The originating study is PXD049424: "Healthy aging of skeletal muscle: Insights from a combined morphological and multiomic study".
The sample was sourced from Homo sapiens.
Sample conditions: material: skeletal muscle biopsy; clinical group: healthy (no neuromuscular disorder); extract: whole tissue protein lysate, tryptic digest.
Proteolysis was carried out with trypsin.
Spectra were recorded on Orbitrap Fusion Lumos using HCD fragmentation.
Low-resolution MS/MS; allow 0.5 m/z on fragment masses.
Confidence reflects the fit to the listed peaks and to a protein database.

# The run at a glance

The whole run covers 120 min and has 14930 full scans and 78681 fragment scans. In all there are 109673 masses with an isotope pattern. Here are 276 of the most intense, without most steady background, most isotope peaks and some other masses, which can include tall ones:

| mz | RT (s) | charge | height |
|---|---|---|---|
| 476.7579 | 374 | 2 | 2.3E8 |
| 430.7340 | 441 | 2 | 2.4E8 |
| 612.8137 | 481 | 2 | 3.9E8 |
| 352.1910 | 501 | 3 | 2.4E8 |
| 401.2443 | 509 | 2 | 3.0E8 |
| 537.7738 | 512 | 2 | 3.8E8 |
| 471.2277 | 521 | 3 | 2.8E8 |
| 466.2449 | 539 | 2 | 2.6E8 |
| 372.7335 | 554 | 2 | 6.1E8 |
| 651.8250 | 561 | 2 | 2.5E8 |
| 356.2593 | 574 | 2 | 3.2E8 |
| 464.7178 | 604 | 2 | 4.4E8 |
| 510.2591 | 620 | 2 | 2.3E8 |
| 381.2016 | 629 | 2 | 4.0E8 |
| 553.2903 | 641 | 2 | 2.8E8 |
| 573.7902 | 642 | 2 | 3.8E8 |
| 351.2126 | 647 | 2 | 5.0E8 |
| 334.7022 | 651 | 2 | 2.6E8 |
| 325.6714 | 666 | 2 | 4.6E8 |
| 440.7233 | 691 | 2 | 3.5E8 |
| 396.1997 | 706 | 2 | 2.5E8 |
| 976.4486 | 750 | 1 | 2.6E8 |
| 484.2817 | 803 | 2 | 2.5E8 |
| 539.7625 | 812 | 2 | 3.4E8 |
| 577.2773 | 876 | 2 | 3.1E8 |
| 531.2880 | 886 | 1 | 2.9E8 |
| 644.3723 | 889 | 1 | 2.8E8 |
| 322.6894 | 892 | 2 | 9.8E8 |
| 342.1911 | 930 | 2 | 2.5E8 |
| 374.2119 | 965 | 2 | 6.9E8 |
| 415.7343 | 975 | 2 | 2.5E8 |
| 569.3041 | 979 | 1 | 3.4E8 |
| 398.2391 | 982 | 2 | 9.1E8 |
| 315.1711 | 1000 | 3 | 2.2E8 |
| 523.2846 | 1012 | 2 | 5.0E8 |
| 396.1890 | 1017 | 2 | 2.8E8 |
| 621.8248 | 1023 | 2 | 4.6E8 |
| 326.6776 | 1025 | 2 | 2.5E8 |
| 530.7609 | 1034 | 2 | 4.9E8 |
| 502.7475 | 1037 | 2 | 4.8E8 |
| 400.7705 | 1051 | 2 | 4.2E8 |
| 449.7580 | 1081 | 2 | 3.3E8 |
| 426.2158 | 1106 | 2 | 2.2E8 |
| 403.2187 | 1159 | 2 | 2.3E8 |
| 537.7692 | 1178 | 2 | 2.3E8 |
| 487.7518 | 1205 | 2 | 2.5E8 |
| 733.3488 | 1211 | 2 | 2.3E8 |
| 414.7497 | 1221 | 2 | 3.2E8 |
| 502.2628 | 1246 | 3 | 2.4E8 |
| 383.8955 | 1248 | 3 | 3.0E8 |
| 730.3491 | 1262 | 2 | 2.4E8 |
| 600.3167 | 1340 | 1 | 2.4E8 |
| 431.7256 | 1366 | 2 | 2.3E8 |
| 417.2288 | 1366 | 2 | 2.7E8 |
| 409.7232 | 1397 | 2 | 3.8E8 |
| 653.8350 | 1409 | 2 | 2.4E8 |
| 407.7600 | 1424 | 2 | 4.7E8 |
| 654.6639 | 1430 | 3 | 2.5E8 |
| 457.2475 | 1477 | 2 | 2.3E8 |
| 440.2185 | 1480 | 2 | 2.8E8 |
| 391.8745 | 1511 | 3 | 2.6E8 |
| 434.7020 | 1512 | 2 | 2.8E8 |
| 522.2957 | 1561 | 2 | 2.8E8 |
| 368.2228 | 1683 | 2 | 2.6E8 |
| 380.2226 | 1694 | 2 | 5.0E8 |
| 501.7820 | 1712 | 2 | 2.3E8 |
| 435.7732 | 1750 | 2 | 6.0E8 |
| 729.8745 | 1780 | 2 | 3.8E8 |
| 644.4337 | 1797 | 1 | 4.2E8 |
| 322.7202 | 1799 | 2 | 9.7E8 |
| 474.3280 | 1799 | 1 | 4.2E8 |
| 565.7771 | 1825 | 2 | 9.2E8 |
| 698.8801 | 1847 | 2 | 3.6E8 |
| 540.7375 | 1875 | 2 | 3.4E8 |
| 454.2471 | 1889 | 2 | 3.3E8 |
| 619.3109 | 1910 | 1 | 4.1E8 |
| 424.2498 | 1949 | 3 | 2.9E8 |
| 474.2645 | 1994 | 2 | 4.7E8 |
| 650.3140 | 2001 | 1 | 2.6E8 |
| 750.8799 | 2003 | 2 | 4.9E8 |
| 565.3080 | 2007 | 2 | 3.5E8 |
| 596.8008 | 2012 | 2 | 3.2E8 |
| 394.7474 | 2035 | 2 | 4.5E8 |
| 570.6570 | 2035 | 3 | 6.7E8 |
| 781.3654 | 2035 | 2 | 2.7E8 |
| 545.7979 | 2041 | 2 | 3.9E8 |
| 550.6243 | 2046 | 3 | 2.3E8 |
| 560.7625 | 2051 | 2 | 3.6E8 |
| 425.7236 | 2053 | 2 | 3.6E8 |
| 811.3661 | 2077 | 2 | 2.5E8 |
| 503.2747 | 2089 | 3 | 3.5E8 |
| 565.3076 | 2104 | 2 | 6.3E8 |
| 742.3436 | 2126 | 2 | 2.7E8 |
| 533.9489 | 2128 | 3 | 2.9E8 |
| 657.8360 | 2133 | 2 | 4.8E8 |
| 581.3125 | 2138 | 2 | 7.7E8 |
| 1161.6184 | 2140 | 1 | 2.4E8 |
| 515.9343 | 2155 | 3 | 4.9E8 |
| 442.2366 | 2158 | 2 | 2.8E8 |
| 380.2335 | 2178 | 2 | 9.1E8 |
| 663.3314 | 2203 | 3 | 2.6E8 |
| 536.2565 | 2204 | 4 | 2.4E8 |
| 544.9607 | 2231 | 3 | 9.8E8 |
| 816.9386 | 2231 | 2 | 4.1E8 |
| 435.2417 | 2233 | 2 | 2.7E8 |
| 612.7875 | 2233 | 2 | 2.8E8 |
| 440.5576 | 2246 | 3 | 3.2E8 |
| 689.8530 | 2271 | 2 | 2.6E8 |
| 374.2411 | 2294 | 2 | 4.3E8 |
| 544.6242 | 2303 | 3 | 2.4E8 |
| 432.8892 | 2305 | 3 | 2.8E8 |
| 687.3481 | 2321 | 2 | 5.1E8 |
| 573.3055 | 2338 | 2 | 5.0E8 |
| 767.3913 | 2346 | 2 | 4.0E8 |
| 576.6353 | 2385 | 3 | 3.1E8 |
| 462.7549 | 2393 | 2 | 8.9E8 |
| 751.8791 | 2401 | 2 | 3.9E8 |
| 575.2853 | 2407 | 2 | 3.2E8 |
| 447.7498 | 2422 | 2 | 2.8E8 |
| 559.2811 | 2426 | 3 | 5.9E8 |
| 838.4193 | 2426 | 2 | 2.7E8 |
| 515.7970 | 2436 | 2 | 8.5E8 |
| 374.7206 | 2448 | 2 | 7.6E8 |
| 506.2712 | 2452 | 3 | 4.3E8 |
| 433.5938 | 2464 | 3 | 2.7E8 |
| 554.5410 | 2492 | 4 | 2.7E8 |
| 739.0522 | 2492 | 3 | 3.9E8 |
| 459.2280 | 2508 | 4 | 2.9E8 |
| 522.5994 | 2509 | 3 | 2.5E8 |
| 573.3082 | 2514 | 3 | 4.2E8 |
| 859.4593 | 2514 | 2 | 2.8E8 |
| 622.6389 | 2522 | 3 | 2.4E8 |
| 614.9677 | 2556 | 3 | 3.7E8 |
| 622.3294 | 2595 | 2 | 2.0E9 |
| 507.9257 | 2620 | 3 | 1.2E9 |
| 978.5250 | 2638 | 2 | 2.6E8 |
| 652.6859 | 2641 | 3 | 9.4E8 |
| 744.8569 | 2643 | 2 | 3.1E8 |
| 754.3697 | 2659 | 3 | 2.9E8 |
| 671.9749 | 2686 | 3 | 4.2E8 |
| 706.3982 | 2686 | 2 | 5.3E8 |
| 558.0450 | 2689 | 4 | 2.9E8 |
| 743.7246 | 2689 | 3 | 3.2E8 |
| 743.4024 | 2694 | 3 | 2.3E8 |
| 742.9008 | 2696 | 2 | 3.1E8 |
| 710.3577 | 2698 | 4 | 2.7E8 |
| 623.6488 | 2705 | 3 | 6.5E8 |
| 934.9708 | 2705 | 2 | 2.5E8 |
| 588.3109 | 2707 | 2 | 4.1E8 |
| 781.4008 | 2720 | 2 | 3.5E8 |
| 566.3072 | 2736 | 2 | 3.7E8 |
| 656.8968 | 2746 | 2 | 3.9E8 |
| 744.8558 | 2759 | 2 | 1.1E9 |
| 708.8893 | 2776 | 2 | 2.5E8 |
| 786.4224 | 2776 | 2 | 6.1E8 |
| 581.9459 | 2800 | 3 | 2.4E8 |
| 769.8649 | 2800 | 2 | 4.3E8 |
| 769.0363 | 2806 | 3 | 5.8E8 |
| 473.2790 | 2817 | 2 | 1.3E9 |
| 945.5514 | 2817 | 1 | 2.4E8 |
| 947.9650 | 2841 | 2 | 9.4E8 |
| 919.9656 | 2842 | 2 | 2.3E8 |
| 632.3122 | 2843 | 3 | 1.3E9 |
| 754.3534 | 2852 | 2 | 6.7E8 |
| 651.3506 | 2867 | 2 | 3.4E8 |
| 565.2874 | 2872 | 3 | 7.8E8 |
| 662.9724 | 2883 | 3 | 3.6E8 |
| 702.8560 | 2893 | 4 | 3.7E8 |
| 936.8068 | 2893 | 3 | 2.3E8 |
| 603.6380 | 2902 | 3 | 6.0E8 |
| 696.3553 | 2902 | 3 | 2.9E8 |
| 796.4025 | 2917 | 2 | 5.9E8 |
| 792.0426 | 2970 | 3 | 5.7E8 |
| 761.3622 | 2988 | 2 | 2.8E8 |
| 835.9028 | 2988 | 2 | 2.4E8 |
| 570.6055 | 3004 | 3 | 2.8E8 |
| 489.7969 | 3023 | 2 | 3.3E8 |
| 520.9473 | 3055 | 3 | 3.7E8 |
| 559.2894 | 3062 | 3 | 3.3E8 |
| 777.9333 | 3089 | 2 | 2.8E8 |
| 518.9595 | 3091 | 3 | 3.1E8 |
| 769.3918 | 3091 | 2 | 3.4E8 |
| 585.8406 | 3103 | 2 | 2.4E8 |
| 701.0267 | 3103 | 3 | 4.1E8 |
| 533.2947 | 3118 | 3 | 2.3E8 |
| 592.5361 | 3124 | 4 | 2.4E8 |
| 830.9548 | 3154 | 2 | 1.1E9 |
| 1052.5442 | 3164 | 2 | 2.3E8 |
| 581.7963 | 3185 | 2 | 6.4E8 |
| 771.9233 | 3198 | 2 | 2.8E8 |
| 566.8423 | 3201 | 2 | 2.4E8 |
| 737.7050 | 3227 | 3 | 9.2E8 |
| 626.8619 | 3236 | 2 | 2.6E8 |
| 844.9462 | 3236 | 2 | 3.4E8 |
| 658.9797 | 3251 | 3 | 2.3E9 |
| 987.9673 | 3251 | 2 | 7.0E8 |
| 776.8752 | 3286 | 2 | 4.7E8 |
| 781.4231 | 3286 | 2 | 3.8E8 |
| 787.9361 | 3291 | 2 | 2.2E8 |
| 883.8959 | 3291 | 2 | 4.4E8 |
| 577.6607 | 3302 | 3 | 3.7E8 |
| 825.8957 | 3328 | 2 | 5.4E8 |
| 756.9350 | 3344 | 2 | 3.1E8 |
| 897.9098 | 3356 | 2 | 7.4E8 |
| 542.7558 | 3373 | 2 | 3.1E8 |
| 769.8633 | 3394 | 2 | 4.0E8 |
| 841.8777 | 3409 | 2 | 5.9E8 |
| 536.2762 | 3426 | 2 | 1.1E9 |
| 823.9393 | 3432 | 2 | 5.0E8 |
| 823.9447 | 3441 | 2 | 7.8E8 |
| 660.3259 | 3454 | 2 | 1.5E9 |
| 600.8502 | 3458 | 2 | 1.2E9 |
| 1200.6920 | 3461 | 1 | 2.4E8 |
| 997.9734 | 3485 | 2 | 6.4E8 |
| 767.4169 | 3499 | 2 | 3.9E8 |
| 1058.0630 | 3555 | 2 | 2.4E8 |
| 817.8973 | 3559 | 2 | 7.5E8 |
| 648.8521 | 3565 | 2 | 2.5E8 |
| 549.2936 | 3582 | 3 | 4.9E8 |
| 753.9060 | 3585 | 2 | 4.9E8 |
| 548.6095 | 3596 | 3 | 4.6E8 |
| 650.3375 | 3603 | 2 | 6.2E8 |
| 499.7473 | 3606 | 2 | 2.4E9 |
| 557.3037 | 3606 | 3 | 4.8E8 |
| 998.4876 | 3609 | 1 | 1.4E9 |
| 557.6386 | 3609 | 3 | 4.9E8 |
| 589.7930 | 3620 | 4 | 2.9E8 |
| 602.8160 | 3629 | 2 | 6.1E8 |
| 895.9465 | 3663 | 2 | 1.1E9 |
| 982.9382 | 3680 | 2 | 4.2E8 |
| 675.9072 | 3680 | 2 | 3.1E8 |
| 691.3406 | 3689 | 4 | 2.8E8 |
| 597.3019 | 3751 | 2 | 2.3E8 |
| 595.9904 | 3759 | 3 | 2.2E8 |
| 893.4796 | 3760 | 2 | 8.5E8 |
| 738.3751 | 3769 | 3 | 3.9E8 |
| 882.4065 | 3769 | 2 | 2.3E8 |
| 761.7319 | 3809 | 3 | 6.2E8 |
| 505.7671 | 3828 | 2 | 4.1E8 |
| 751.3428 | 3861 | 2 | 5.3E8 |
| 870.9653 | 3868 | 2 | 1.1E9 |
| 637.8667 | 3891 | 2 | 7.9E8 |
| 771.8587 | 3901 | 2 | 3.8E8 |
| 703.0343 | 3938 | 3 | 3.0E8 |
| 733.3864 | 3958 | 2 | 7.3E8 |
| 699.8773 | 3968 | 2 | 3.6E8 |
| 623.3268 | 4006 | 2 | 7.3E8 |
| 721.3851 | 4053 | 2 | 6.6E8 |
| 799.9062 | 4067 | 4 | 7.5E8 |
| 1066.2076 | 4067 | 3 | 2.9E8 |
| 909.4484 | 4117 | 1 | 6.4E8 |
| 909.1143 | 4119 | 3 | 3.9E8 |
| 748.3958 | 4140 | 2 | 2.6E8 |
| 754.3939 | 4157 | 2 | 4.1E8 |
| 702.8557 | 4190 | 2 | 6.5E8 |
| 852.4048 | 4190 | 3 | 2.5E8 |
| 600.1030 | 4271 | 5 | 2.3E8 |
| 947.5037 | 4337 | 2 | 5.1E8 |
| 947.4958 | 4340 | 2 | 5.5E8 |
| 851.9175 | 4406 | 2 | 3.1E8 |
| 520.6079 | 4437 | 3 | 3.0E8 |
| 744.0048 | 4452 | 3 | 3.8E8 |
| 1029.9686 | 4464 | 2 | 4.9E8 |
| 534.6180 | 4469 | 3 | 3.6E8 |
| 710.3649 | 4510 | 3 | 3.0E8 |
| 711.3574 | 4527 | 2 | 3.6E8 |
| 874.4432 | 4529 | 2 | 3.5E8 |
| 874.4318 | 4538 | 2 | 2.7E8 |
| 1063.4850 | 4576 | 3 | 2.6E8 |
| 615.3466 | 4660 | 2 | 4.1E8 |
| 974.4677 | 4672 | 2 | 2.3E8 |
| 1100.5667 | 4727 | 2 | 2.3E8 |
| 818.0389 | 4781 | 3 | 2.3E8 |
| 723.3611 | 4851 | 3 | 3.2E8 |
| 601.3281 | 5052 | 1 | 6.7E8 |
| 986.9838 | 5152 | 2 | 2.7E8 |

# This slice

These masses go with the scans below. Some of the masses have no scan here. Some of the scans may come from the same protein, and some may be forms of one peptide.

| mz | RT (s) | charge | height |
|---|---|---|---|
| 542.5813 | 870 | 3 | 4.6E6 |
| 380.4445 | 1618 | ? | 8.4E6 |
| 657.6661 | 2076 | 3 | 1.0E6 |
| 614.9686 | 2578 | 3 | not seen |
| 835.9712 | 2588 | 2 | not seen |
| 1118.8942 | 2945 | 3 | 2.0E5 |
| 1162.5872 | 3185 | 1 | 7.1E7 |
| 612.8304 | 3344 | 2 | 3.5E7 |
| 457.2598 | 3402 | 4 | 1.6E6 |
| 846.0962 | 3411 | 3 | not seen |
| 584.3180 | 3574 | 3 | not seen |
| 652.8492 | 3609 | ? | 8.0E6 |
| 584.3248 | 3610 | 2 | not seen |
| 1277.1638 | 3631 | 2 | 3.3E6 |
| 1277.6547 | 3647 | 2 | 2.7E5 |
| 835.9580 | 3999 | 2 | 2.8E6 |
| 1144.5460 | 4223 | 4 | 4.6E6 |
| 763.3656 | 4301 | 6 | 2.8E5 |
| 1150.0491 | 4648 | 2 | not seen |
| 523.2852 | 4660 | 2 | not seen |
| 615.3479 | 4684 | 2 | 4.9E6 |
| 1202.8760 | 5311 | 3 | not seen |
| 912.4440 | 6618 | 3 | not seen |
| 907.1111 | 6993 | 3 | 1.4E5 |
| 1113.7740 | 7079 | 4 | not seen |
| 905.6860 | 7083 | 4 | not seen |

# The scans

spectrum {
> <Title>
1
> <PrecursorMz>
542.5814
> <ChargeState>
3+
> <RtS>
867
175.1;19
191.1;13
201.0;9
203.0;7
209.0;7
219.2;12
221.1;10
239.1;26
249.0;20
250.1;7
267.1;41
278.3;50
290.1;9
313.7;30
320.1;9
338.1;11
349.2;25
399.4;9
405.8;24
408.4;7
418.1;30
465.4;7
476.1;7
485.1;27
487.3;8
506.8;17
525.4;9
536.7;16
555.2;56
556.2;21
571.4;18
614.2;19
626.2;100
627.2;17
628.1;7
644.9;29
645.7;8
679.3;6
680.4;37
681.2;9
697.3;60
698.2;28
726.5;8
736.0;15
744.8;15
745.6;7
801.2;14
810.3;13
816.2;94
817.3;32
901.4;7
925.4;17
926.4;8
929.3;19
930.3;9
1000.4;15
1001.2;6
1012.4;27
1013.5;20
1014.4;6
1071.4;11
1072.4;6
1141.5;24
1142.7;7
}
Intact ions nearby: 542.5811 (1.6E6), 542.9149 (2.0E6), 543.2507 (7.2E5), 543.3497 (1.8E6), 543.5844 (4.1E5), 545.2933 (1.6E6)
Peak labels: y1 175.1, y2 290.1, y3 418.1, y4 555.2, y4^2 278.3, y5 626.2, y5^2 313.7, y6 697.3, y6^2 349.2, y7 810.3, y7^2 405.8, y8 925.4, y9 1012.4, y9^2 506.8, y10 1141.5, y10^2 571.4, y11^2 644.9, y12^2 680.4, y13^2 744.8, b2 267.1, b3 338.1, b4 485.1, b5 614.2, b7 816.2, b8 929.3, b8^2 465.4, b9 1000.4, b10 1071.4, b13^2 726.5, y6-18 679.3, b2-18 249.0, b3-18 320.1, a2 239.1, y4 isotope 556.2, y5 isotope 627.2, y6 isotope 698.2, b7 isotope 817.3, y8 isotope 926.4, b8 isotope 930.3, y9 isotope 1013.5, b10 isotope 1072.4, y10 isotope 1142.7
Suggested sequence: HEAFESDLAAHQDR, confident

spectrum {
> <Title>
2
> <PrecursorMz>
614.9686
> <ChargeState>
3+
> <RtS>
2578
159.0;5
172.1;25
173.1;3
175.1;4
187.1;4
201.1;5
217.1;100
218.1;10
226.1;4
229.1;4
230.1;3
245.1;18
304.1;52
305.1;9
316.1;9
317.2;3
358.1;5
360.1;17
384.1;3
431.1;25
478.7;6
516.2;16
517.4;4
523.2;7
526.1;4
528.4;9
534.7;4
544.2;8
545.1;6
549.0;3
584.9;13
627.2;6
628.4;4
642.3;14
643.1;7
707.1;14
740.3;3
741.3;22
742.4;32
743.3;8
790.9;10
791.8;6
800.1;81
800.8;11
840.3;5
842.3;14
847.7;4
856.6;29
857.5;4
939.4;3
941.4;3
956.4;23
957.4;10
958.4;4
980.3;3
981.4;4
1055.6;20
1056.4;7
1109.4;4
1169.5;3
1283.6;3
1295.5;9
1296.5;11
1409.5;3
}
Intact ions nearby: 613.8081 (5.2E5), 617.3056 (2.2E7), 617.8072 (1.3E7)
Peak labels: y1 175.1, y2 304.1, y4 516.2, y6 741.3, y7 842.3, y8 956.4, y8^2 478.7, y9 1055.6, y9^2 528.4, y10^2 584.9, y11 1283.6, y11^2 642.3, y12^2 707.1, y13^2 742.4, y14^2 800.1, y15^2 856.6, b2 245.1, b3 360.1, b4 431.1, y5-17 627.2, y8-17 939.4, y14-18^2 790.9, a2 217.1, y8 isotope 957.4, y9 isotope 1056.4
Suggested sequence: MLDAEDIVNTPKPDER, confident

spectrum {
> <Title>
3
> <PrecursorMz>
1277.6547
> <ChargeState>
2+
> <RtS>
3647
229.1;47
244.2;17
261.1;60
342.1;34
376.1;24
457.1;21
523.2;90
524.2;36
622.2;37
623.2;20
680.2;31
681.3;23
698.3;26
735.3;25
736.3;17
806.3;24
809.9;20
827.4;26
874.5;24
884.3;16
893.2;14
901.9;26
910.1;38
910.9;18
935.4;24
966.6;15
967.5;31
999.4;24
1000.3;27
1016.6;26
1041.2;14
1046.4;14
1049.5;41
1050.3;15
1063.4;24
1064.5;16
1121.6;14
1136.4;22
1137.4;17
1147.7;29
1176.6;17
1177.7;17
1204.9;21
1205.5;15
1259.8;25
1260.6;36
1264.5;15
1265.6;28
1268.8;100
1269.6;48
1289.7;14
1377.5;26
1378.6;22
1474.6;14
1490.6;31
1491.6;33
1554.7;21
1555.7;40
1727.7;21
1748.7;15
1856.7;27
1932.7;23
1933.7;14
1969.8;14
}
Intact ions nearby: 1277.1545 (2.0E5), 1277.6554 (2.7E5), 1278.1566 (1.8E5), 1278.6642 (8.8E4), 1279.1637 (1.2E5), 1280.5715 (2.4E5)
Peak labels: y2 261.1, y3 376.1, y4 523.2, y5 622.2, y6 735.3, y7 806.3, y8 935.4, y9 1063.4, y10 1176.6, y11 1289.7, y13 1555.7, y15 1727.7, y16 1856.7, y17 1969.8, y18^2 1049.5, b2 229.1, b3 342.1, b4 457.1, b6 698.3, b7 827.4, b8 884.3, b9 999.4, b10 1136.4, b11 1265.6, b12 1378.6, b13 1491.6, b15 1748.7, b18^2 1016.6, b20^2 1147.7, b6-18 680.2, b13-17 1474.6, parent-18^2 1268.8, y4 isotope 524.2, y9 isotope 1064.5, b10 isotope 1137.4
Suggested sequence: NNIDKLEGDHQ(deam)LIQEALVFDNK, leaning / NNIDKLEGDHQLIQEALVFDNK as its M+1 isotope, doubtful
Deamidation and a 13C precursor both add about 1 Da.

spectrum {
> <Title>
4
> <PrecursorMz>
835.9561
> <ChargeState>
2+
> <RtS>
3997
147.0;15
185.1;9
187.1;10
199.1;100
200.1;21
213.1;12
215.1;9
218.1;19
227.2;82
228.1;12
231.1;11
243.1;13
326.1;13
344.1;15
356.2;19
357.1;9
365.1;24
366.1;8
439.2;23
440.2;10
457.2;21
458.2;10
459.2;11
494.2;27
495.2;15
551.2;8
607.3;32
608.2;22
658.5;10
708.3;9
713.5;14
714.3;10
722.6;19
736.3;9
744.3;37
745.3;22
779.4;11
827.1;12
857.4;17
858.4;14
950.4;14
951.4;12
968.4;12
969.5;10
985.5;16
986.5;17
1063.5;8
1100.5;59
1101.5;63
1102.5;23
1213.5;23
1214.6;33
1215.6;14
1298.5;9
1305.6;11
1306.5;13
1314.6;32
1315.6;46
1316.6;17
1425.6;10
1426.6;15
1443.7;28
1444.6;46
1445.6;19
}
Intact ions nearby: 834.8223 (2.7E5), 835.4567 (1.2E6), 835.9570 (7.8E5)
Peak labels: y1 147.0, y2 218.1, y3 365.1, y4 494.2, y5 607.3, y6 744.3, y7 857.4, y8 986.5, y9 1101.5, y9^2 551.2, y10 1214.6, y11 1315.6, y11^2 658.5, y12 1444.6, y13^2 779.4, b2 227.2, b3 356.2, b4 457.2, b11 1306.5, y8-18 968.4, y12-18 1426.6, b4-18 439.2, a2 199.1, parent-18^2 827.1, y3 isotope 366.1, y6 isotope 745.3, y9 isotope 1102.5, y10 isotope 1215.6, y11 isotope 1316.6, y12 isotope 1445.6
Suggested sequence: LLETIDQ(deam)LHLEFAK, leaning

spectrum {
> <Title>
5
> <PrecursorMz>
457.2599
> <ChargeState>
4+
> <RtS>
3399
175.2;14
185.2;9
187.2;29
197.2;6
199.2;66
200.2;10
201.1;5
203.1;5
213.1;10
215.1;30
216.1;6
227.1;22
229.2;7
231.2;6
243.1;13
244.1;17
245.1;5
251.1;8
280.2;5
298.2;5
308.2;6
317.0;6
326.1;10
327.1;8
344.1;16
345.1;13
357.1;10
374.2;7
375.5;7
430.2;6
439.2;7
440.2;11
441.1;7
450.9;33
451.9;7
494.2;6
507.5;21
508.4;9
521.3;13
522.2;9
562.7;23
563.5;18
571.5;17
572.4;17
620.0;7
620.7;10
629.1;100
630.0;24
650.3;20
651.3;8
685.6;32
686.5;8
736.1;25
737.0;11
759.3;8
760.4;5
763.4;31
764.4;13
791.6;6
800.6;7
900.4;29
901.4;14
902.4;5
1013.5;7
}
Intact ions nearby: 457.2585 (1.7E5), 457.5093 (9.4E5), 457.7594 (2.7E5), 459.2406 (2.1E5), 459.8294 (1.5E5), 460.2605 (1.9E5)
Peak labels: y1 175.2, y3 374.2, y4 521.3, y5 650.3, y6 763.4, y7 900.4, y7^2 450.9, y8 1013.5, y8^2 507.5, y9^2 571.5, y10^2 629.1, y11^2 685.6, y12^2 736.1, y13^2 800.6, b2 227.1, y10-18^2 620.0, b4-18 439.2, a2 199.2, y5 isotope 651.3, y6 isotope 764.4, y7 isotope 901.4
Suggested sequence: LLETIDQLHLEFAKR, confident

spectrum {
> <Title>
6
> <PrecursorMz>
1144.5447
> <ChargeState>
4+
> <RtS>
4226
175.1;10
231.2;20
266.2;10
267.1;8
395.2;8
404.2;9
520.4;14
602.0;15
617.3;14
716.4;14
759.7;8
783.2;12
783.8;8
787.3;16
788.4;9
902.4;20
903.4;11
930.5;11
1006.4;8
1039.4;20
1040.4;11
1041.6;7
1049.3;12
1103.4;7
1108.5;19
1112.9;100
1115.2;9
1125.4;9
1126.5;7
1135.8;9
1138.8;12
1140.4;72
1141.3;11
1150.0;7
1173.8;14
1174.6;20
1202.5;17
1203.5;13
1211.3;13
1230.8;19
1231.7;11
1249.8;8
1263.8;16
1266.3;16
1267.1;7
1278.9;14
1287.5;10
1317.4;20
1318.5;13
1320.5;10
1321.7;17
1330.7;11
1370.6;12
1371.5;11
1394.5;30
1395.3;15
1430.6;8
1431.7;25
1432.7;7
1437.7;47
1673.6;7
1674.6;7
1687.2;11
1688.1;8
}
Peak labels: y1 175.1, y3 404.2, y5 617.3, y6 716.4, y7 787.3, y8 902.4, y9 1039.4, y10 1202.5, y10^2 602.0, y11 1317.4, y12 1430.6, y14 1673.6, y24^2 1370.6, y32^3 1211.3, y33^3 1249.8, y34^3 1278.9, y38^3 1437.7, b2 266.2, b3 395.2, b19^2 1103.4, b20^3 759.7, b21^2 1174.6, b24^2 1330.7, b25^3 930.5, b27^3 1006.4, b30^2 1687.2, b30^3 1125.4, b33^3 1263.8, b34^3 1287.5, b35^3 1320.5, y9^2 or b9-18^2 520.4, b24-18^2 or y35^3 1321.7, y7 isotope 788.4, y8 isotope 903.4, y10 isotope 1203.5, y11 isotope 1318.5, y14 isotope 1674.6
Suggested sequence: KHEAFESDLAAHQ(deam)DRVEQIAAIAQELNELDYHDAVNVNDR, doubtful / KHEAFESDLAAHQDRVEQ(deam)IAAIAQELNELDYHDAVNVNDR, doubtful / KHEAFESDLAAHQDR(cit)VEQIAAIAQELNELDYHDAVNVNDR, doubtful / KHEAFESDLAAHQDRVEQIAAIAQ(deam)ELNELDYHDAVNVNDR, doubtful
The fragments leave the site open.

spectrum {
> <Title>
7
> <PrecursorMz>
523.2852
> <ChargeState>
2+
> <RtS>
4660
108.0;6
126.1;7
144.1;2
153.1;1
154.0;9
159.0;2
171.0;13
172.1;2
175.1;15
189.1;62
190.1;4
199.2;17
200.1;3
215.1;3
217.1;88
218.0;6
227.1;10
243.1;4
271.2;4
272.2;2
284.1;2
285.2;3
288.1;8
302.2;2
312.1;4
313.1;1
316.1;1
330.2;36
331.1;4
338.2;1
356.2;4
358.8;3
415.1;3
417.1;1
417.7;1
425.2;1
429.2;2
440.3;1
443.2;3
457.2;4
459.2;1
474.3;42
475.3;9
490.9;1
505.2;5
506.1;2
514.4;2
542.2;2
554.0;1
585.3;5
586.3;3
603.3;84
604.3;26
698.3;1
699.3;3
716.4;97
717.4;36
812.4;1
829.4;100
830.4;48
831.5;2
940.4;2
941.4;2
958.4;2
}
Peak labels: y1 175.1, y2 288.1, y3 474.3, y4 603.3, y5 716.4, y5^2 358.8, y6 829.4, b2 217.1, b3 330.2, b4 443.2, y2-17 271.2, y3-17 457.2, y4-18 585.3, y5-17 699.3, y7-18 940.4, b2-18 199.2, b3-18 312.1, b4-18 425.2, a2 189.1, immonium W 159.0, y3 isotope 475.3, y4 isotope 604.3, y5 isotope 717.4, y6 isotope 830.4
Suggested sequence: SELLEWIR, confident

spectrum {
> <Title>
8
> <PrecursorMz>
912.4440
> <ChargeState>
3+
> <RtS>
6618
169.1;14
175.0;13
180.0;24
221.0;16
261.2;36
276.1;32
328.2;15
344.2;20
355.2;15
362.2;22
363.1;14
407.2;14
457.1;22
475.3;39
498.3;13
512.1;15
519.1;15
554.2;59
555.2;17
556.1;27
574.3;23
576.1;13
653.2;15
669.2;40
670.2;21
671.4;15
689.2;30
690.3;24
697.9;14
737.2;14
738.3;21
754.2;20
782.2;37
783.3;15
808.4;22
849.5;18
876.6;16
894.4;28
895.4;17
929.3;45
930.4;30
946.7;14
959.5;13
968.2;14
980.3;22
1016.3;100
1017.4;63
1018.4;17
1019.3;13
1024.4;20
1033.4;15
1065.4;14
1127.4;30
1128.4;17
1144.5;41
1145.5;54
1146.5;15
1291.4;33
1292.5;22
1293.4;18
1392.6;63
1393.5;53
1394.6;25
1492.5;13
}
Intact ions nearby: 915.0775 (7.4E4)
Peak labels: y1 175.0, y2 276.1, y3 407.2, y4 554.2, y5 669.2, y6 782.2, y7 929.3, y8 1016.3, y9 1144.5, y10 1291.4, y11 1392.6, y18^2 1024.4, b2 261.2, b3 362.2, b4 475.3, b5 574.3, b6 689.2, y9-17 1127.4, y12-18^2 737.2, b3-18 344.2, b4-18 457.1, y4 isotope 555.2, y5 isotope 670.2, y6 isotope 783.3, y7 isotope 930.4, y8 isotope 1017.4, y9-17 isotope 1128.4, y10 isotope 1292.5, y11 isotope 1393.5
Suggested sequence: IM(ox)TLVDPN(deam)GQGTVTFQSFIDFMTR, tentative / IM(ox)TLVDPNGQGTVTFQSFIDFMTR as its M+1 isotope, doubtful / IM(ox)TLVDPNGQ(deam)GTVTFQSFIDFMTR, doubtful / IM(ox)TLVDPNGQGTVTFQ(deam)SFIDFMTR, doubtful

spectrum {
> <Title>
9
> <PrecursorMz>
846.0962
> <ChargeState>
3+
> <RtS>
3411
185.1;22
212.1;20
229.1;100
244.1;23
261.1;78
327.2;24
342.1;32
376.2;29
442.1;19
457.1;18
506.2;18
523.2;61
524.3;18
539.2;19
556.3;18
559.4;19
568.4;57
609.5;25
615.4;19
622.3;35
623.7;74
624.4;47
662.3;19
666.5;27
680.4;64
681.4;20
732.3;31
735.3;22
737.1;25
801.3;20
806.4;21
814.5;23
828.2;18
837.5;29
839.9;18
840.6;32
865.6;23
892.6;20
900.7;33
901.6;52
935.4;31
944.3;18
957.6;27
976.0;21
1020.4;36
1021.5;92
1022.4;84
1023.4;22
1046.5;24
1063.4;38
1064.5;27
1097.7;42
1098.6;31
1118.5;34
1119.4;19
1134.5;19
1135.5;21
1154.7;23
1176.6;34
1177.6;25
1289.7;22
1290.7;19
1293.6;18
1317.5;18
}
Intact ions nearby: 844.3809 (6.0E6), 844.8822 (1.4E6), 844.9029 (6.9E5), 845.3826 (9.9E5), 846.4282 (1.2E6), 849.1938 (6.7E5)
Peak labels: y2 261.1, y3 376.2, y4 523.2, y5 622.3, y6 735.3, y7 806.4, y8 935.4, y9 1063.4, y10 1176.6, y11 1289.7, y19^3 732.3, y20^2 1154.7, b2 229.1, b3 342.1, b4 457.1, b11^2 624.4, b14^2 801.3, b16^2 901.6, y2-17 244.1, y4-17 506.2, y9-17 1046.5, b2-17 212.1, b10-18 1118.5, b11-18^2 615.4, b16-18^2 892.6, y4 isotope 524.3, y9 isotope 1064.5, b10-18 isotope 1119.4, y10 isotope 1177.6, y11 isotope 1290.7
Suggested sequence: NNIDKLEGDHQ(-nh3)LIQEALVFDNK, leaning

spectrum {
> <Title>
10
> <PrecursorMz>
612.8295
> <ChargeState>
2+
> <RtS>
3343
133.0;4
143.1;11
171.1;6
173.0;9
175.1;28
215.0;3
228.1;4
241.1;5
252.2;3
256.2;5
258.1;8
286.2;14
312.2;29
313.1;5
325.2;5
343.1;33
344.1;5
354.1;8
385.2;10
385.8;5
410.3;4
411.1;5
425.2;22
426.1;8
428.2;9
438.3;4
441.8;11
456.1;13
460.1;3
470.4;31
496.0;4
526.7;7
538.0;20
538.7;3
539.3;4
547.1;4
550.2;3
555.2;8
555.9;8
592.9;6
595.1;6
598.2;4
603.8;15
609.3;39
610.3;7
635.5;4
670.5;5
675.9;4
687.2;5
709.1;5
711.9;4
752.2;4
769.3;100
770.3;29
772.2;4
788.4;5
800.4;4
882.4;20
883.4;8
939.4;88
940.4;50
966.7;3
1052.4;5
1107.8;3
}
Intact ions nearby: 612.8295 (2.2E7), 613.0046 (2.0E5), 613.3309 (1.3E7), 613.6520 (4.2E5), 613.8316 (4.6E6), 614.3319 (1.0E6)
Peak labels: y1 175.1, y2 312.2, y3 425.2, y5 609.3, y6 769.3, y6^2 385.2, y7 882.4, y7^2 441.8, y8 939.4, y8^2 470.4, y9^2 526.7, y10^2 555.2, b2 173.0, b3 286.2, b4 343.1, b5 456.1, b7 687.2, b8 800.4, y6-17 752.2, b4-18 325.2, b5-18 438.3, b6-18 598.2, a3 258.1, a5 428.2, parent-18^2 603.8, y3 isotope 426.1, y5 isotope 610.3, y6 isotope 770.3, y7 isotope 883.4, y8 isotope 940.4
Suggested sequence: DGLGLC(cam)ALIHR, confident

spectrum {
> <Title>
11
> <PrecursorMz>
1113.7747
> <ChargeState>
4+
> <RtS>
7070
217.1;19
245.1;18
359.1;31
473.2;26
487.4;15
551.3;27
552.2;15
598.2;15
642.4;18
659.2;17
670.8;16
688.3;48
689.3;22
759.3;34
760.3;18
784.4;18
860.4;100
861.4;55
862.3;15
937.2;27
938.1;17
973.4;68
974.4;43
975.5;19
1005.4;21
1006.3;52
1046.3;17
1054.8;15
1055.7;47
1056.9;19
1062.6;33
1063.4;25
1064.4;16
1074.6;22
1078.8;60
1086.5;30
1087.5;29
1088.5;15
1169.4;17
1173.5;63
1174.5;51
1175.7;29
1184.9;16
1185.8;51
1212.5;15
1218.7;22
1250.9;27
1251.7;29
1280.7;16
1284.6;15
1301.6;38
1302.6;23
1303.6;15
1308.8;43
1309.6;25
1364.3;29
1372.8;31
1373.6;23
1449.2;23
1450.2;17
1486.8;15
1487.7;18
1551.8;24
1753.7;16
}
Peak labels: y4 551.3, y5 688.3, y6 759.3, y7 860.4, y8 973.4, y8^2 487.4, y9 1086.5, y10 1173.5, y11 1301.6, y16^2 937.2, y17^2 1005.4, y20^2 1184.9, y21^2 1250.9, y11-17 1284.6, b6-17 598.2, a4 359.1, a5 473.2, b7-17 or y20-18^3 784.4, y5 isotope 689.3, y6 isotope 760.3, y7 isotope 861.4, y8 isotope 974.4, y10 isotope 1174.5, y11 isotope 1302.6
Suggested sequence: AAPFNNWM(ox)EGAM(ox)EDLQDMFIVHSIEEIQSLITAHEQFK, tentative / AAPFNNWMEGAM(ox)EDLQDM(ox)FIVHSIEEIQSLITAHEQFK, doubtful / AAPFNNWM(ox)EGAMEDLQDM(ox)FIVHSIEEIQSLITAHEQFK, doubtful
The fragments leave the site open.

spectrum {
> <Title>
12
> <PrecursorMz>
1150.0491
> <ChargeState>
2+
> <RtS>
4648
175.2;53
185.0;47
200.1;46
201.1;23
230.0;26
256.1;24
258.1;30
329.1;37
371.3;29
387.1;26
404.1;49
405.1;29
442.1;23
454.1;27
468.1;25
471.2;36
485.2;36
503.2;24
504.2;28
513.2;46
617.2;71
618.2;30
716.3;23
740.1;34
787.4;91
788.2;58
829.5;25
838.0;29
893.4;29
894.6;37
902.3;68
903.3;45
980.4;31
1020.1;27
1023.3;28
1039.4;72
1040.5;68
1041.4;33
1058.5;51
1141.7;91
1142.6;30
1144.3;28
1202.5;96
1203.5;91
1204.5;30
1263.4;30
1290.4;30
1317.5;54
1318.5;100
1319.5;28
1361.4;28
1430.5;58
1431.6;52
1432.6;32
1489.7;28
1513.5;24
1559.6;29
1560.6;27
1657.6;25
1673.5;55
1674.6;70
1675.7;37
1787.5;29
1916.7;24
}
Peak labels: y1 175.2, y3 404.1, y4 503.2, y5 617.2, y6 716.3, y7 787.4, y8 902.3, y9 1039.4, y10 1202.5, y11 1317.5, y12 1430.5, y13 1559.6, y14 1673.5, b2 185.0, b3 256.1, b5 513.2, y3-17 387.1, y5 isotope 618.2, y7 isotope 788.2, y8 isotope 903.3, y10 isotope 1203.5, y12 isotope 1431.6, y13 isotope 1560.6, y14 isotope 1674.6
Suggested sequence: AIAQELNELDYHDAVNVNDR, confident

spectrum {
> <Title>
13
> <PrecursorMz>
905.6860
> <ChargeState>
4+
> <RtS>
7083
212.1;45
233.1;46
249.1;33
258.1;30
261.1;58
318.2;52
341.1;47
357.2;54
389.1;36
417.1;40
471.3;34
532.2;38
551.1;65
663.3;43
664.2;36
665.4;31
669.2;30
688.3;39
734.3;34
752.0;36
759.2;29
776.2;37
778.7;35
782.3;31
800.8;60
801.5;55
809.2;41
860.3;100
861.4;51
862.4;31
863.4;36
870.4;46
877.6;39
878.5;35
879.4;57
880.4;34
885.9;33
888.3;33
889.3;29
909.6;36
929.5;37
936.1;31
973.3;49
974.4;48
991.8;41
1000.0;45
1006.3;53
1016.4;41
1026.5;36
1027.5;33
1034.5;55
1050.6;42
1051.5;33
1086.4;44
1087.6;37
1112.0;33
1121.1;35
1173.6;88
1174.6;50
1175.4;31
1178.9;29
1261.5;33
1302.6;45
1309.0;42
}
Peak labels: y4 551.1, y5 688.3, y6 759.2, y7 860.3, y8 973.3, y9 1086.4, y10 1173.6, y19^2 1112.0, b2 261.1, b3 318.2, b4 389.1, a2 233.1, y7 isotope 861.4, y9 isotope 1087.6, y10 isotope 1174.6
Suggested sequence: MEGAMEDLQDMFIVHSIEEIQSLITAHEQFK, confident

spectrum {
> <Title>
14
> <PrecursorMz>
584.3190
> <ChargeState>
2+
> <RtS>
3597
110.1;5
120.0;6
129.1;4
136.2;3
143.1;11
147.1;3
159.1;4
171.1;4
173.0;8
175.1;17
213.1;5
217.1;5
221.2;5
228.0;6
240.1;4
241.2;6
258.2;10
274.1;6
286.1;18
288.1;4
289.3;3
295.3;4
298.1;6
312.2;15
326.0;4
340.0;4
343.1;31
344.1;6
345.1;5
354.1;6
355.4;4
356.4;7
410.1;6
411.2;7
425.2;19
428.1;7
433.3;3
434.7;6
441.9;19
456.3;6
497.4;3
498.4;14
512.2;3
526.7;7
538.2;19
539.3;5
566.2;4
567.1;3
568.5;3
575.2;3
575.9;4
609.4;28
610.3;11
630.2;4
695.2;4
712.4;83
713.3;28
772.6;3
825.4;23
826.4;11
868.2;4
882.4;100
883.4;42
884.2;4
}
Relative to scan 10, this peptide measures about 57.02 Da lighter. Shared peaks include scan 10's b2, b3, b4, b5, y1, y2, y3 and y5. Shifted by that mass, divided by the ion's charge: that scan's y6 to 712.4, y7 to 825.4, y8 to 882.4, y8^2 to 441.9, y9^2 to 498.4.
Peak labels: y1 175.1, y2 312.2, y3 425.2, y4 538.2, y5 609.4, y6 712.4, y7 825.4, y8 882.4, y8^2 441.9, y9^2 498.4, b2 173.0, b3 286.1, b4 343.1, b5 456.3, a3 258.2, immonium H 110.1, y4 isotope 539.3, y5 isotope 610.3, y6 isotope 713.3, y7 isotope 826.4, y8 isotope 883.4
Suggested sequence: DGLGLCALIHR, confident

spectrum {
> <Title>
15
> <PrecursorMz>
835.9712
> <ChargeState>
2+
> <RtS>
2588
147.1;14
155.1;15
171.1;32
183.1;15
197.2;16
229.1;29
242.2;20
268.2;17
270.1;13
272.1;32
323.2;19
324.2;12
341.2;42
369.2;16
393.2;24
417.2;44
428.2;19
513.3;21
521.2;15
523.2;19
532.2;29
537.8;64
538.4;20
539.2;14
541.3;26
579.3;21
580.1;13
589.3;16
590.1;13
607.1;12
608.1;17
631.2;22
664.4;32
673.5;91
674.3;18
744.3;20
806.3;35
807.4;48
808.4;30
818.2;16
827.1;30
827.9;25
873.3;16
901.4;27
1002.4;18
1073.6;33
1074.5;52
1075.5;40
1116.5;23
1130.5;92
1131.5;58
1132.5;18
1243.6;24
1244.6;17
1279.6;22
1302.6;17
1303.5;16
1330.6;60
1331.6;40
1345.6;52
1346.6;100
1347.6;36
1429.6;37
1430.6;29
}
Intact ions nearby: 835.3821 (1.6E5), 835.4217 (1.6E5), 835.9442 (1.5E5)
Peak labels: y1 147.1, y4 417.2, y5 532.2, y6 631.2, y7 744.3, y8 873.3, y9 1002.4, y10 1073.6, y10^2 537.8, y11 1130.5, y12 1243.6, y13 1330.6, y14 1429.6, b2 242.2, b3 341.2, b4 428.2, b5 541.3, y2-17 229.1, b3-18 323.2, b5-18 523.2, a5 513.3, parent-18^2 827.1, y11 isotope 1131.5, y12 isotope 1244.6, y13 isotope 1331.6, y14 isotope 1430.6
Suggested sequence: KLVSIGAEEIVDGNVK, confident

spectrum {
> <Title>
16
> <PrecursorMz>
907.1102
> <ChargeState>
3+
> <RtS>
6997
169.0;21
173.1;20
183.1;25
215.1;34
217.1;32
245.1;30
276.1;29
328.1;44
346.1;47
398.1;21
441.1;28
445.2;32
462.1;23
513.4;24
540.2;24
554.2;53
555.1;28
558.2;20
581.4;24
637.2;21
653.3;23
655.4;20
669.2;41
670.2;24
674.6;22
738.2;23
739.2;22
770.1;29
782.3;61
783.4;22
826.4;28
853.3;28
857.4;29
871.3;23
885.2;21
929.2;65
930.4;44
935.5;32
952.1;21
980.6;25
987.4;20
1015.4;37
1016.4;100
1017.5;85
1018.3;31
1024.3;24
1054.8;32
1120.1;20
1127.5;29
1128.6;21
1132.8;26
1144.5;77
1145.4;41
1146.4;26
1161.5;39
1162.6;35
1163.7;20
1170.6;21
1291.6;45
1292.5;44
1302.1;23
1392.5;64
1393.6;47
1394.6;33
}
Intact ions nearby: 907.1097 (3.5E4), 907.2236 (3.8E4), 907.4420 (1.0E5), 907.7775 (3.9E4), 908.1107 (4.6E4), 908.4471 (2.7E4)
Peak labels: y2 276.1, y4 554.2, y5 669.2, y6 782.3, y7 929.2, y8 1016.4, y9 1144.5, y10 1291.6, y11 1392.5, y18^2 1024.3, b2 245.1, b3 346.1, b5 558.2, b8 885.2, b11 1127.5, b3-18 328.1, b4-18 441.1, b5-18 540.2, a2 217.1, b13-18^2 or b6-18 655.4, y6 isotope 783.4, y7 isotope 930.4, b11 isotope 1128.6, y9 isotope 1145.4, y10 isotope 1292.5, y11 isotope 1393.6
Suggested sequence: IMTLVDPN(deam)GQGTVTFQSFIDFMTR, tentative / IMTLVDPNGQGTVTFQ(deam)SFIDFMTR, doubtful / IMTLVDPNGQGTVTFQSFIDFMTR as its M+1 isotope, doubtful

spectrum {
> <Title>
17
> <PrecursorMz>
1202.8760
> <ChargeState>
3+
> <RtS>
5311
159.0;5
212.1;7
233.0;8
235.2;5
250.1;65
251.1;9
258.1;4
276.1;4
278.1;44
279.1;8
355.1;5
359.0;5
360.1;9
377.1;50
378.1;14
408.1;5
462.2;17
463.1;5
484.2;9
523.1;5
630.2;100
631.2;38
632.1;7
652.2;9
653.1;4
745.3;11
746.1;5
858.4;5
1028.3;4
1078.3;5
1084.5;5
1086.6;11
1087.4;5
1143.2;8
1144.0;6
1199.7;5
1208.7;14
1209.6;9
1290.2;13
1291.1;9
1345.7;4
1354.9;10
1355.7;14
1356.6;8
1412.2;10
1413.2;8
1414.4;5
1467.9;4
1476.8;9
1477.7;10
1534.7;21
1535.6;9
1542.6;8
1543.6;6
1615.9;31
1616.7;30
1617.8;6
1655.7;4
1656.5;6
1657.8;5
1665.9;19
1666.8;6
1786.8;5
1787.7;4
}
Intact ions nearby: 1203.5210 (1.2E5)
Peak labels: y2 276.1, y3 462.2, y5 630.2, y6 745.3, y7 858.4, y9 1084.5, y11 1355.7, y17^2 1086.6, y18^2 1143.2, y19^2 1208.7, y20^2 1290.2, y21^2 1354.9, y22^2 1412.2, y23^2 1476.8, y25^2 1615.9, b2 278.1, b3 377.1, b8 1028.3, y2-18 258.1, y21-18^2 1345.7, b3-18 359.0, b3-17 360.1, b4-17 523.1, a2 250.1, immonium W 159.0, b3 isotope 378.1, y3 isotope 463.1, y5 isotope 631.2, y6 isotope 746.1, y11 isotope 1356.6
Suggested sequence: NYVYDEDEYMIQEEEWDRDLLLDPAWEK, confident

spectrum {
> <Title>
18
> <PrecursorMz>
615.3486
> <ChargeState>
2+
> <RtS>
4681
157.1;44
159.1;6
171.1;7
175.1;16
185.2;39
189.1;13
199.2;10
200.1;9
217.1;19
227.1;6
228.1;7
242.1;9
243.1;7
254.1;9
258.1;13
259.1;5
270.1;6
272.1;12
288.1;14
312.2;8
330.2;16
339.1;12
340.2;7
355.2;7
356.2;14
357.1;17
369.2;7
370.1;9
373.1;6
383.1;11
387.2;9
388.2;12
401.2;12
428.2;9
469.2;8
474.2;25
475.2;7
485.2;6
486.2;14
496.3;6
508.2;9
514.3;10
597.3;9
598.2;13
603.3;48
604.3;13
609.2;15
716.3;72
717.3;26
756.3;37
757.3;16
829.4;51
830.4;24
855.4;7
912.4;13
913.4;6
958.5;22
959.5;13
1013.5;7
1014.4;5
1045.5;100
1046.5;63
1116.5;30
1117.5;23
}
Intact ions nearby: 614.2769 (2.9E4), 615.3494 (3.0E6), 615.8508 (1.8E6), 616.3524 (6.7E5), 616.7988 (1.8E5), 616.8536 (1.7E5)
Against scan 7, this peptide measures about 184.13 Da heavier. Shared peaks include that scan's y1, y2, y3, y4, y5 and y6. Shifted by that mass: that scan's b2 to 401.2 (b4 here), b3 to 514.3 (b5 here).
Peak labels: y1 175.1, y2 288.1, y3 474.2, y4 603.3, y5 716.3, y6 829.4, y7 958.5, y8 1045.5, y9 1116.5, b2 185.2, b3 272.1, b4 401.2, b5 514.3, b7 756.3, y2-18 270.1, b3-18 254.1, b4-18 383.1, b5-18 496.3, b6-18 609.2, a2 157.1, a4 373.1, a5 486.2, immonium W 159.1, y3 isotope 475.2, y4 isotope 604.3, y5 isotope 717.3, b7 isotope 757.3, y6 isotope 830.4, y7 isotope 959.5, y8 isotope 1046.5, y9 isotope 1117.5
Suggested sequence: LASELLEWIR, confident

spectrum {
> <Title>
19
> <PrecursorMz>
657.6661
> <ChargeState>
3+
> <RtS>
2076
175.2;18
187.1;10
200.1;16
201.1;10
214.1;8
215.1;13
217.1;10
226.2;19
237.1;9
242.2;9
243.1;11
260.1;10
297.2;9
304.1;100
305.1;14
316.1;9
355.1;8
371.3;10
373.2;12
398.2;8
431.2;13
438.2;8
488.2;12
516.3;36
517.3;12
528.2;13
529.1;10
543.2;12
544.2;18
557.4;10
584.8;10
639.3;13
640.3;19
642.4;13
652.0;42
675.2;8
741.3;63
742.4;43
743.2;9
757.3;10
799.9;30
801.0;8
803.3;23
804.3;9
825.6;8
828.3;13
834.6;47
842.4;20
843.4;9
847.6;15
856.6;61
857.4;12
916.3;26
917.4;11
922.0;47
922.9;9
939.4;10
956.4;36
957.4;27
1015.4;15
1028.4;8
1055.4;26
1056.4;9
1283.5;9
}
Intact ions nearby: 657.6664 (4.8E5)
Compared with scan 2, the neutral mass is about 128.09 Da heavier. Shared peaks include that scan's y8, y9, y9^2, y10^2, y11, y11^2, y14^2 and y15^2. Shifted by that mass: that scan's b2 to 373.2 (b3 here), b3 to 488.2 (b4 here).
Peak labels: y1 175.2, y2 304.1, y4 516.3, y6 741.3, y6^2 371.3, y7 842.4, y8 956.4, y9 1055.4, y9^2 528.2, y10^2 584.8, y11 1283.5, y11^2 642.4, y14^2 799.9, y15^2 856.6, y16^2 922.0, b2 260.1, b3 373.2, b3^2 187.1, b4 488.2, b7 803.3, b8 916.3, b9 1015.4, b15^2 834.6, y8-17 939.4, b2-18 242.2, b3-18 355.1, y4 isotope 517.3, b7 isotope 804.3, y7 isotope 843.4, b8 isotope 917.4, y8 isotope 957.4, y9 isotope 1056.4
Suggested sequence: KMLDAEDIVNTPKPDER, confident

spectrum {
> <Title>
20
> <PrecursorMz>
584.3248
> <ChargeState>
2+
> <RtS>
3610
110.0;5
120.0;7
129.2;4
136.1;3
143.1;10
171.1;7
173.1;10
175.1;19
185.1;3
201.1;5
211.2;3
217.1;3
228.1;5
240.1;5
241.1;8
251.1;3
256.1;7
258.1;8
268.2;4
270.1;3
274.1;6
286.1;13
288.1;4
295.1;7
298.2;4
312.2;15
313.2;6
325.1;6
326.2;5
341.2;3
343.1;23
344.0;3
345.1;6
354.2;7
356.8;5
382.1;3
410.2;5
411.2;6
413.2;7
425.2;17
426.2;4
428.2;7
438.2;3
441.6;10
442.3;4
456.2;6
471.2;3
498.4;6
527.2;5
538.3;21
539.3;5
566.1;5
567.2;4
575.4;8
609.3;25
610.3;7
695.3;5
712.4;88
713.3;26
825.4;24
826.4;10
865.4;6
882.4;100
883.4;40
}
The same precursor as scan 14 and at about the same time. The peaks in common include scan 14's y1, y2, y3, y4, y5, y6, y7 and y8.
Peak labels: y1 175.1, y2 312.2, y3 425.2, y4 538.3, y5 609.3, y6 712.4, y7 825.4, y7^2 413.2, y8 882.4, b2 173.1, b3 286.1, b4 343.1, b5 456.2, y2-17 295.1, y6-17 695.3, b3-18 268.2, b4-18 325.1, b5-18 438.2, a3 258.1, a5 428.2, immonium H 110.0, y3 isotope 426.2, y4 isotope 539.3, y5 isotope 610.3, y6 isotope 713.3, y7 isotope 826.4, y8 isotope 883.4
Suggested sequence: DGLGLCALIHR, fairly confident

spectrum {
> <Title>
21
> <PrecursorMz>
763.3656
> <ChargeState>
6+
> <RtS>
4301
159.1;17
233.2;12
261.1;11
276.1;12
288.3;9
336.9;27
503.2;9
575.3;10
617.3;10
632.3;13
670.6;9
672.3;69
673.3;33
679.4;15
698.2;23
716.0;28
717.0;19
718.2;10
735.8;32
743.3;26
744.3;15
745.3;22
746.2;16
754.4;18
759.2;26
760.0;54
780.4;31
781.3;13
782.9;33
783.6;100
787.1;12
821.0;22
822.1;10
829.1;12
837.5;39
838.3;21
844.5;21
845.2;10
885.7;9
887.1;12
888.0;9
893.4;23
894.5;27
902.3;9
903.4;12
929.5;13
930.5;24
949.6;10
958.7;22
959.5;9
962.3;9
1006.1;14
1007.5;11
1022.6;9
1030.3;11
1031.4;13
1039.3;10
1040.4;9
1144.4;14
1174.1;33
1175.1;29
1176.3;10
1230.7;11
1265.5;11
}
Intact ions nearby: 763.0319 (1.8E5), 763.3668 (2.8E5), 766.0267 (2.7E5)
Against scan 12, this peptide measures about 2276.07 Da heavier. Recurring here: scan 12's y4, y5 and y8.
Peak labels: y4 503.2, y5 617.3, y8 902.3, y13^2 780.4, y15^2 894.5, b21^2 1174.1, b22^2 1230.7, b22^3 821.0
Suggested sequence: KHEAFESDLAAHQDRVEQIAAIAQELN(deam)ELDYHDAVNVNDR, tentative / KHEAFESDLAAHQDRVEQIAAIAQ(deam)ELNELDYHDAVNVNDR, doubtful / KHEAFESDLAAHQDRVEQIAAIAQELNELDYHDAVNVNDR as its M+1 isotope, doubtful

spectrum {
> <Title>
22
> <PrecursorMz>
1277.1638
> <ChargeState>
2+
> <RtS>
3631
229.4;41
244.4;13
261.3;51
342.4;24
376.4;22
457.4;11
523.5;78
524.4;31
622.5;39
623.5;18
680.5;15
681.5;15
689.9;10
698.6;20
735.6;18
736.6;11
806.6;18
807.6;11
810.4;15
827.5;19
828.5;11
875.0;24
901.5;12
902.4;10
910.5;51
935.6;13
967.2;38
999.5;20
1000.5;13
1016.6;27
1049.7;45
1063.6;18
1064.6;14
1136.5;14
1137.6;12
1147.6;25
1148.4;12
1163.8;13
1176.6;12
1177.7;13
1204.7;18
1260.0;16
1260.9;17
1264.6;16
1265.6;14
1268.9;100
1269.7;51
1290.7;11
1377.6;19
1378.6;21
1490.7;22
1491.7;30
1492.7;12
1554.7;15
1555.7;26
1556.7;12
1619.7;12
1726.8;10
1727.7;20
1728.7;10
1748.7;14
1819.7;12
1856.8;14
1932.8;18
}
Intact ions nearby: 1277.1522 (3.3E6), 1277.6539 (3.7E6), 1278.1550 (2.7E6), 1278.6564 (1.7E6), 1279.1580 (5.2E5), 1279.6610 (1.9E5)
Peak labels: y2 261.3, y3 376.4, y4 523.5, y5 622.5, y6 735.6, y7 806.6, y8 935.6, y9 1063.6, y10 1176.6, b2 229.4, b3 342.4, b4 457.4, b6 698.6, b7 827.5, b9 999.5, b10 1136.5, b11 1264.6, b12 1377.6, b13 1490.7, y2-17 244.4, b6-18 680.5, b7-17 or b14^2 810.4, y4 isotope 524.4, y5 isotope 623.5, y6 isotope 736.6, y7 isotope 807.6, b7 isotope 828.5, b9 isotope 1000.5, y9 isotope 1064.6, b10 isotope 1137.6, b11 isotope 1265.6
Suggested sequence: NNIDKLEGDHQLIQEALVFDNK, fairly confident

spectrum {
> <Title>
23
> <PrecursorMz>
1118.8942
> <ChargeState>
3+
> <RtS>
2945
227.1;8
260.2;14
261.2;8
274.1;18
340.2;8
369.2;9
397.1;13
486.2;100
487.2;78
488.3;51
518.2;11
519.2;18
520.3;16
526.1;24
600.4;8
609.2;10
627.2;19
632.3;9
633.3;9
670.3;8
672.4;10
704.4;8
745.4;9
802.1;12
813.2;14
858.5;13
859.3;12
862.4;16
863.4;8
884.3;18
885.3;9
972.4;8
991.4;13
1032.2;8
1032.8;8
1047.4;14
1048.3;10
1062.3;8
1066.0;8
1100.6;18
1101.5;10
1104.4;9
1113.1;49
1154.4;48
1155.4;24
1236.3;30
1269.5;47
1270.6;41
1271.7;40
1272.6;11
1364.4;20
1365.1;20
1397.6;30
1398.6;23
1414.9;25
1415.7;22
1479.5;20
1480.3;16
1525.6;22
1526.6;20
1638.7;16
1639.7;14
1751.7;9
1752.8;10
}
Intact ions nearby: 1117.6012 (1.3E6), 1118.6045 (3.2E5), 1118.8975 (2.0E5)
Peak labels: y2 274.1, y6 704.4, y8 862.4, y9 991.4, y11 1269.5, y12 1397.6, y13 1525.6, y14 1638.7, y15 1751.7, y23^2 1364.4, y24^2 1414.9, y25^2 1479.5, y26^3 1032.2, y27^3 1066.0, b4 397.1, b5 526.1, b6 627.2, b7 813.2, b8 884.3, b9 1047.4, b10 1104.4, b13^2 745.4, b14^2 802.1, b15^2 858.5, b19^2 1100.6, y5-17 600.4, b6-18 609.2, y10 or y20^2 1154.4, y8 isotope 863.4, b8 isotope 885.3, b9 isotope 1048.3, y11 isotope 1270.6, y12 isotope 1398.6, y13 isotope 1526.6, y14 isotope 1639.7, y15 isotope 1752.8
Suggested sequence: ASTHETWAYGKEQILLQKDYESASLTEVR as its M+1 isotope, tentative / ASTHETWAYGKEQILLQ(deam)KDYESASLTEVR, doubtful

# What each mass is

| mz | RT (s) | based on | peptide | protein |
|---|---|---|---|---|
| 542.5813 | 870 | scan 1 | HEAFESDLAAHQDR | ACTN2 (or a close relative) |
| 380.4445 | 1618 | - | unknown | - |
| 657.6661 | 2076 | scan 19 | KMLDAEDIVNTPKPDER | ACTN2 |
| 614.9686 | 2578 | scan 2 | MLDAEDIVNTPKPDER | ACTN2 |
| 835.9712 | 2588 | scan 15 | KLVSIGAEEIVDGNVK | ACTN2 (or a close relative) |
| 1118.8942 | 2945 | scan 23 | ASTHETWAYGKEQILLQKDYESASLTEVR as its M+1 isotope (uncertain) | ACTN2, if the peptide is right |
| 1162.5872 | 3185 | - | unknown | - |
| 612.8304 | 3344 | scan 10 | DGLGLC(cam)ALIHR | ACTN2 |
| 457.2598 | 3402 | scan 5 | LLETIDQLHLEFAKR | ACTN2 |
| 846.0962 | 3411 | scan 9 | NNIDKLEGDHQ(-nh3)LIQEALVFDNK (uncertain) | ACTN2, if the peptide is right |
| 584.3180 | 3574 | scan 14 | DGLGLCALIHR | ACTN2 |
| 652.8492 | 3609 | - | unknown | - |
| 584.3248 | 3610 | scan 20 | DGLGLCALIHR | ACTN2 |
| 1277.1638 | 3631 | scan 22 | NNIDKLEGDHQLIQEALVFDNK | ACTN2 |
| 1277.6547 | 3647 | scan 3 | NNIDKLEGDHQ(deam)LIQEALVFDNK (uncertain) | ACTN2 |
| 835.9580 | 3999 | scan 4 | LLETIDQ(deam)LHLEFAK (uncertain) | ACTN2, if the peptide is right |
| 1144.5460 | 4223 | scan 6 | KHEAFESDLAAHQ(deam)DRVEQIAAIAQELNELDYHDAVNVNDR (only a guess) | ACTN2, if the peptide is right |
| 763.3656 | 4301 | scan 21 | KHEAFESDLAAHQDRVEQIAAIAQELN(deam)ELDYHDAVNVNDR (uncertain) | ACTN2, if the peptide is right |
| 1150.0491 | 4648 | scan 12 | AIAQELNELDYHDAVNVNDR | ACTN2 |
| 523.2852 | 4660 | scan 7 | SELLEWIR | ACTN2 (or a close relative) |
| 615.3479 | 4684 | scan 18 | LASELLEWIR | ACTN2 (or a close relative) |
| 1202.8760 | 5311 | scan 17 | NYVYDEDEYMIQEEEWDRDLLLDPAWEK | ACTN2 |
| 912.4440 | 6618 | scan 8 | IM(ox)TLVDPN(deam)GQGTVTFQSFIDFMTR (modification uncertain) | ACTN2 |
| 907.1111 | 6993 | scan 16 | IMTLVDPN(deam)GQGTVTFQSFIDFMTR (modification uncertain) | ACTN2 |
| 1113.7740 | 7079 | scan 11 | AAPFNNWM(ox)EGAM(ox)EDLQDMFIVHSIEEIQSLITAHEQFK (site uncertain) | ACTN2 |
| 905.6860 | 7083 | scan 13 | MEGAMEDLQDMFIVHSIEEIQSLITAHEQFK | ACTN2 |

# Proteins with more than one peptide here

- Scans 1, 2, 3, 5, 7, 8, 10, 11, 12, 13, 14, 15, 16, 17, 18, 19, 20 and 22: 14 peptides of Alpha-actinin-2 (ACTN2, P35609). These scans cover residues 11-38, 113-128, 182-192, 227-243, 289-298, 444-457, 463-482, 510-562, 690-711 and 797-820 of its 894 residues. 4 of the peptides could also come from a close relative. Scans 4, 6, 9, 21 and 23 may belong here too.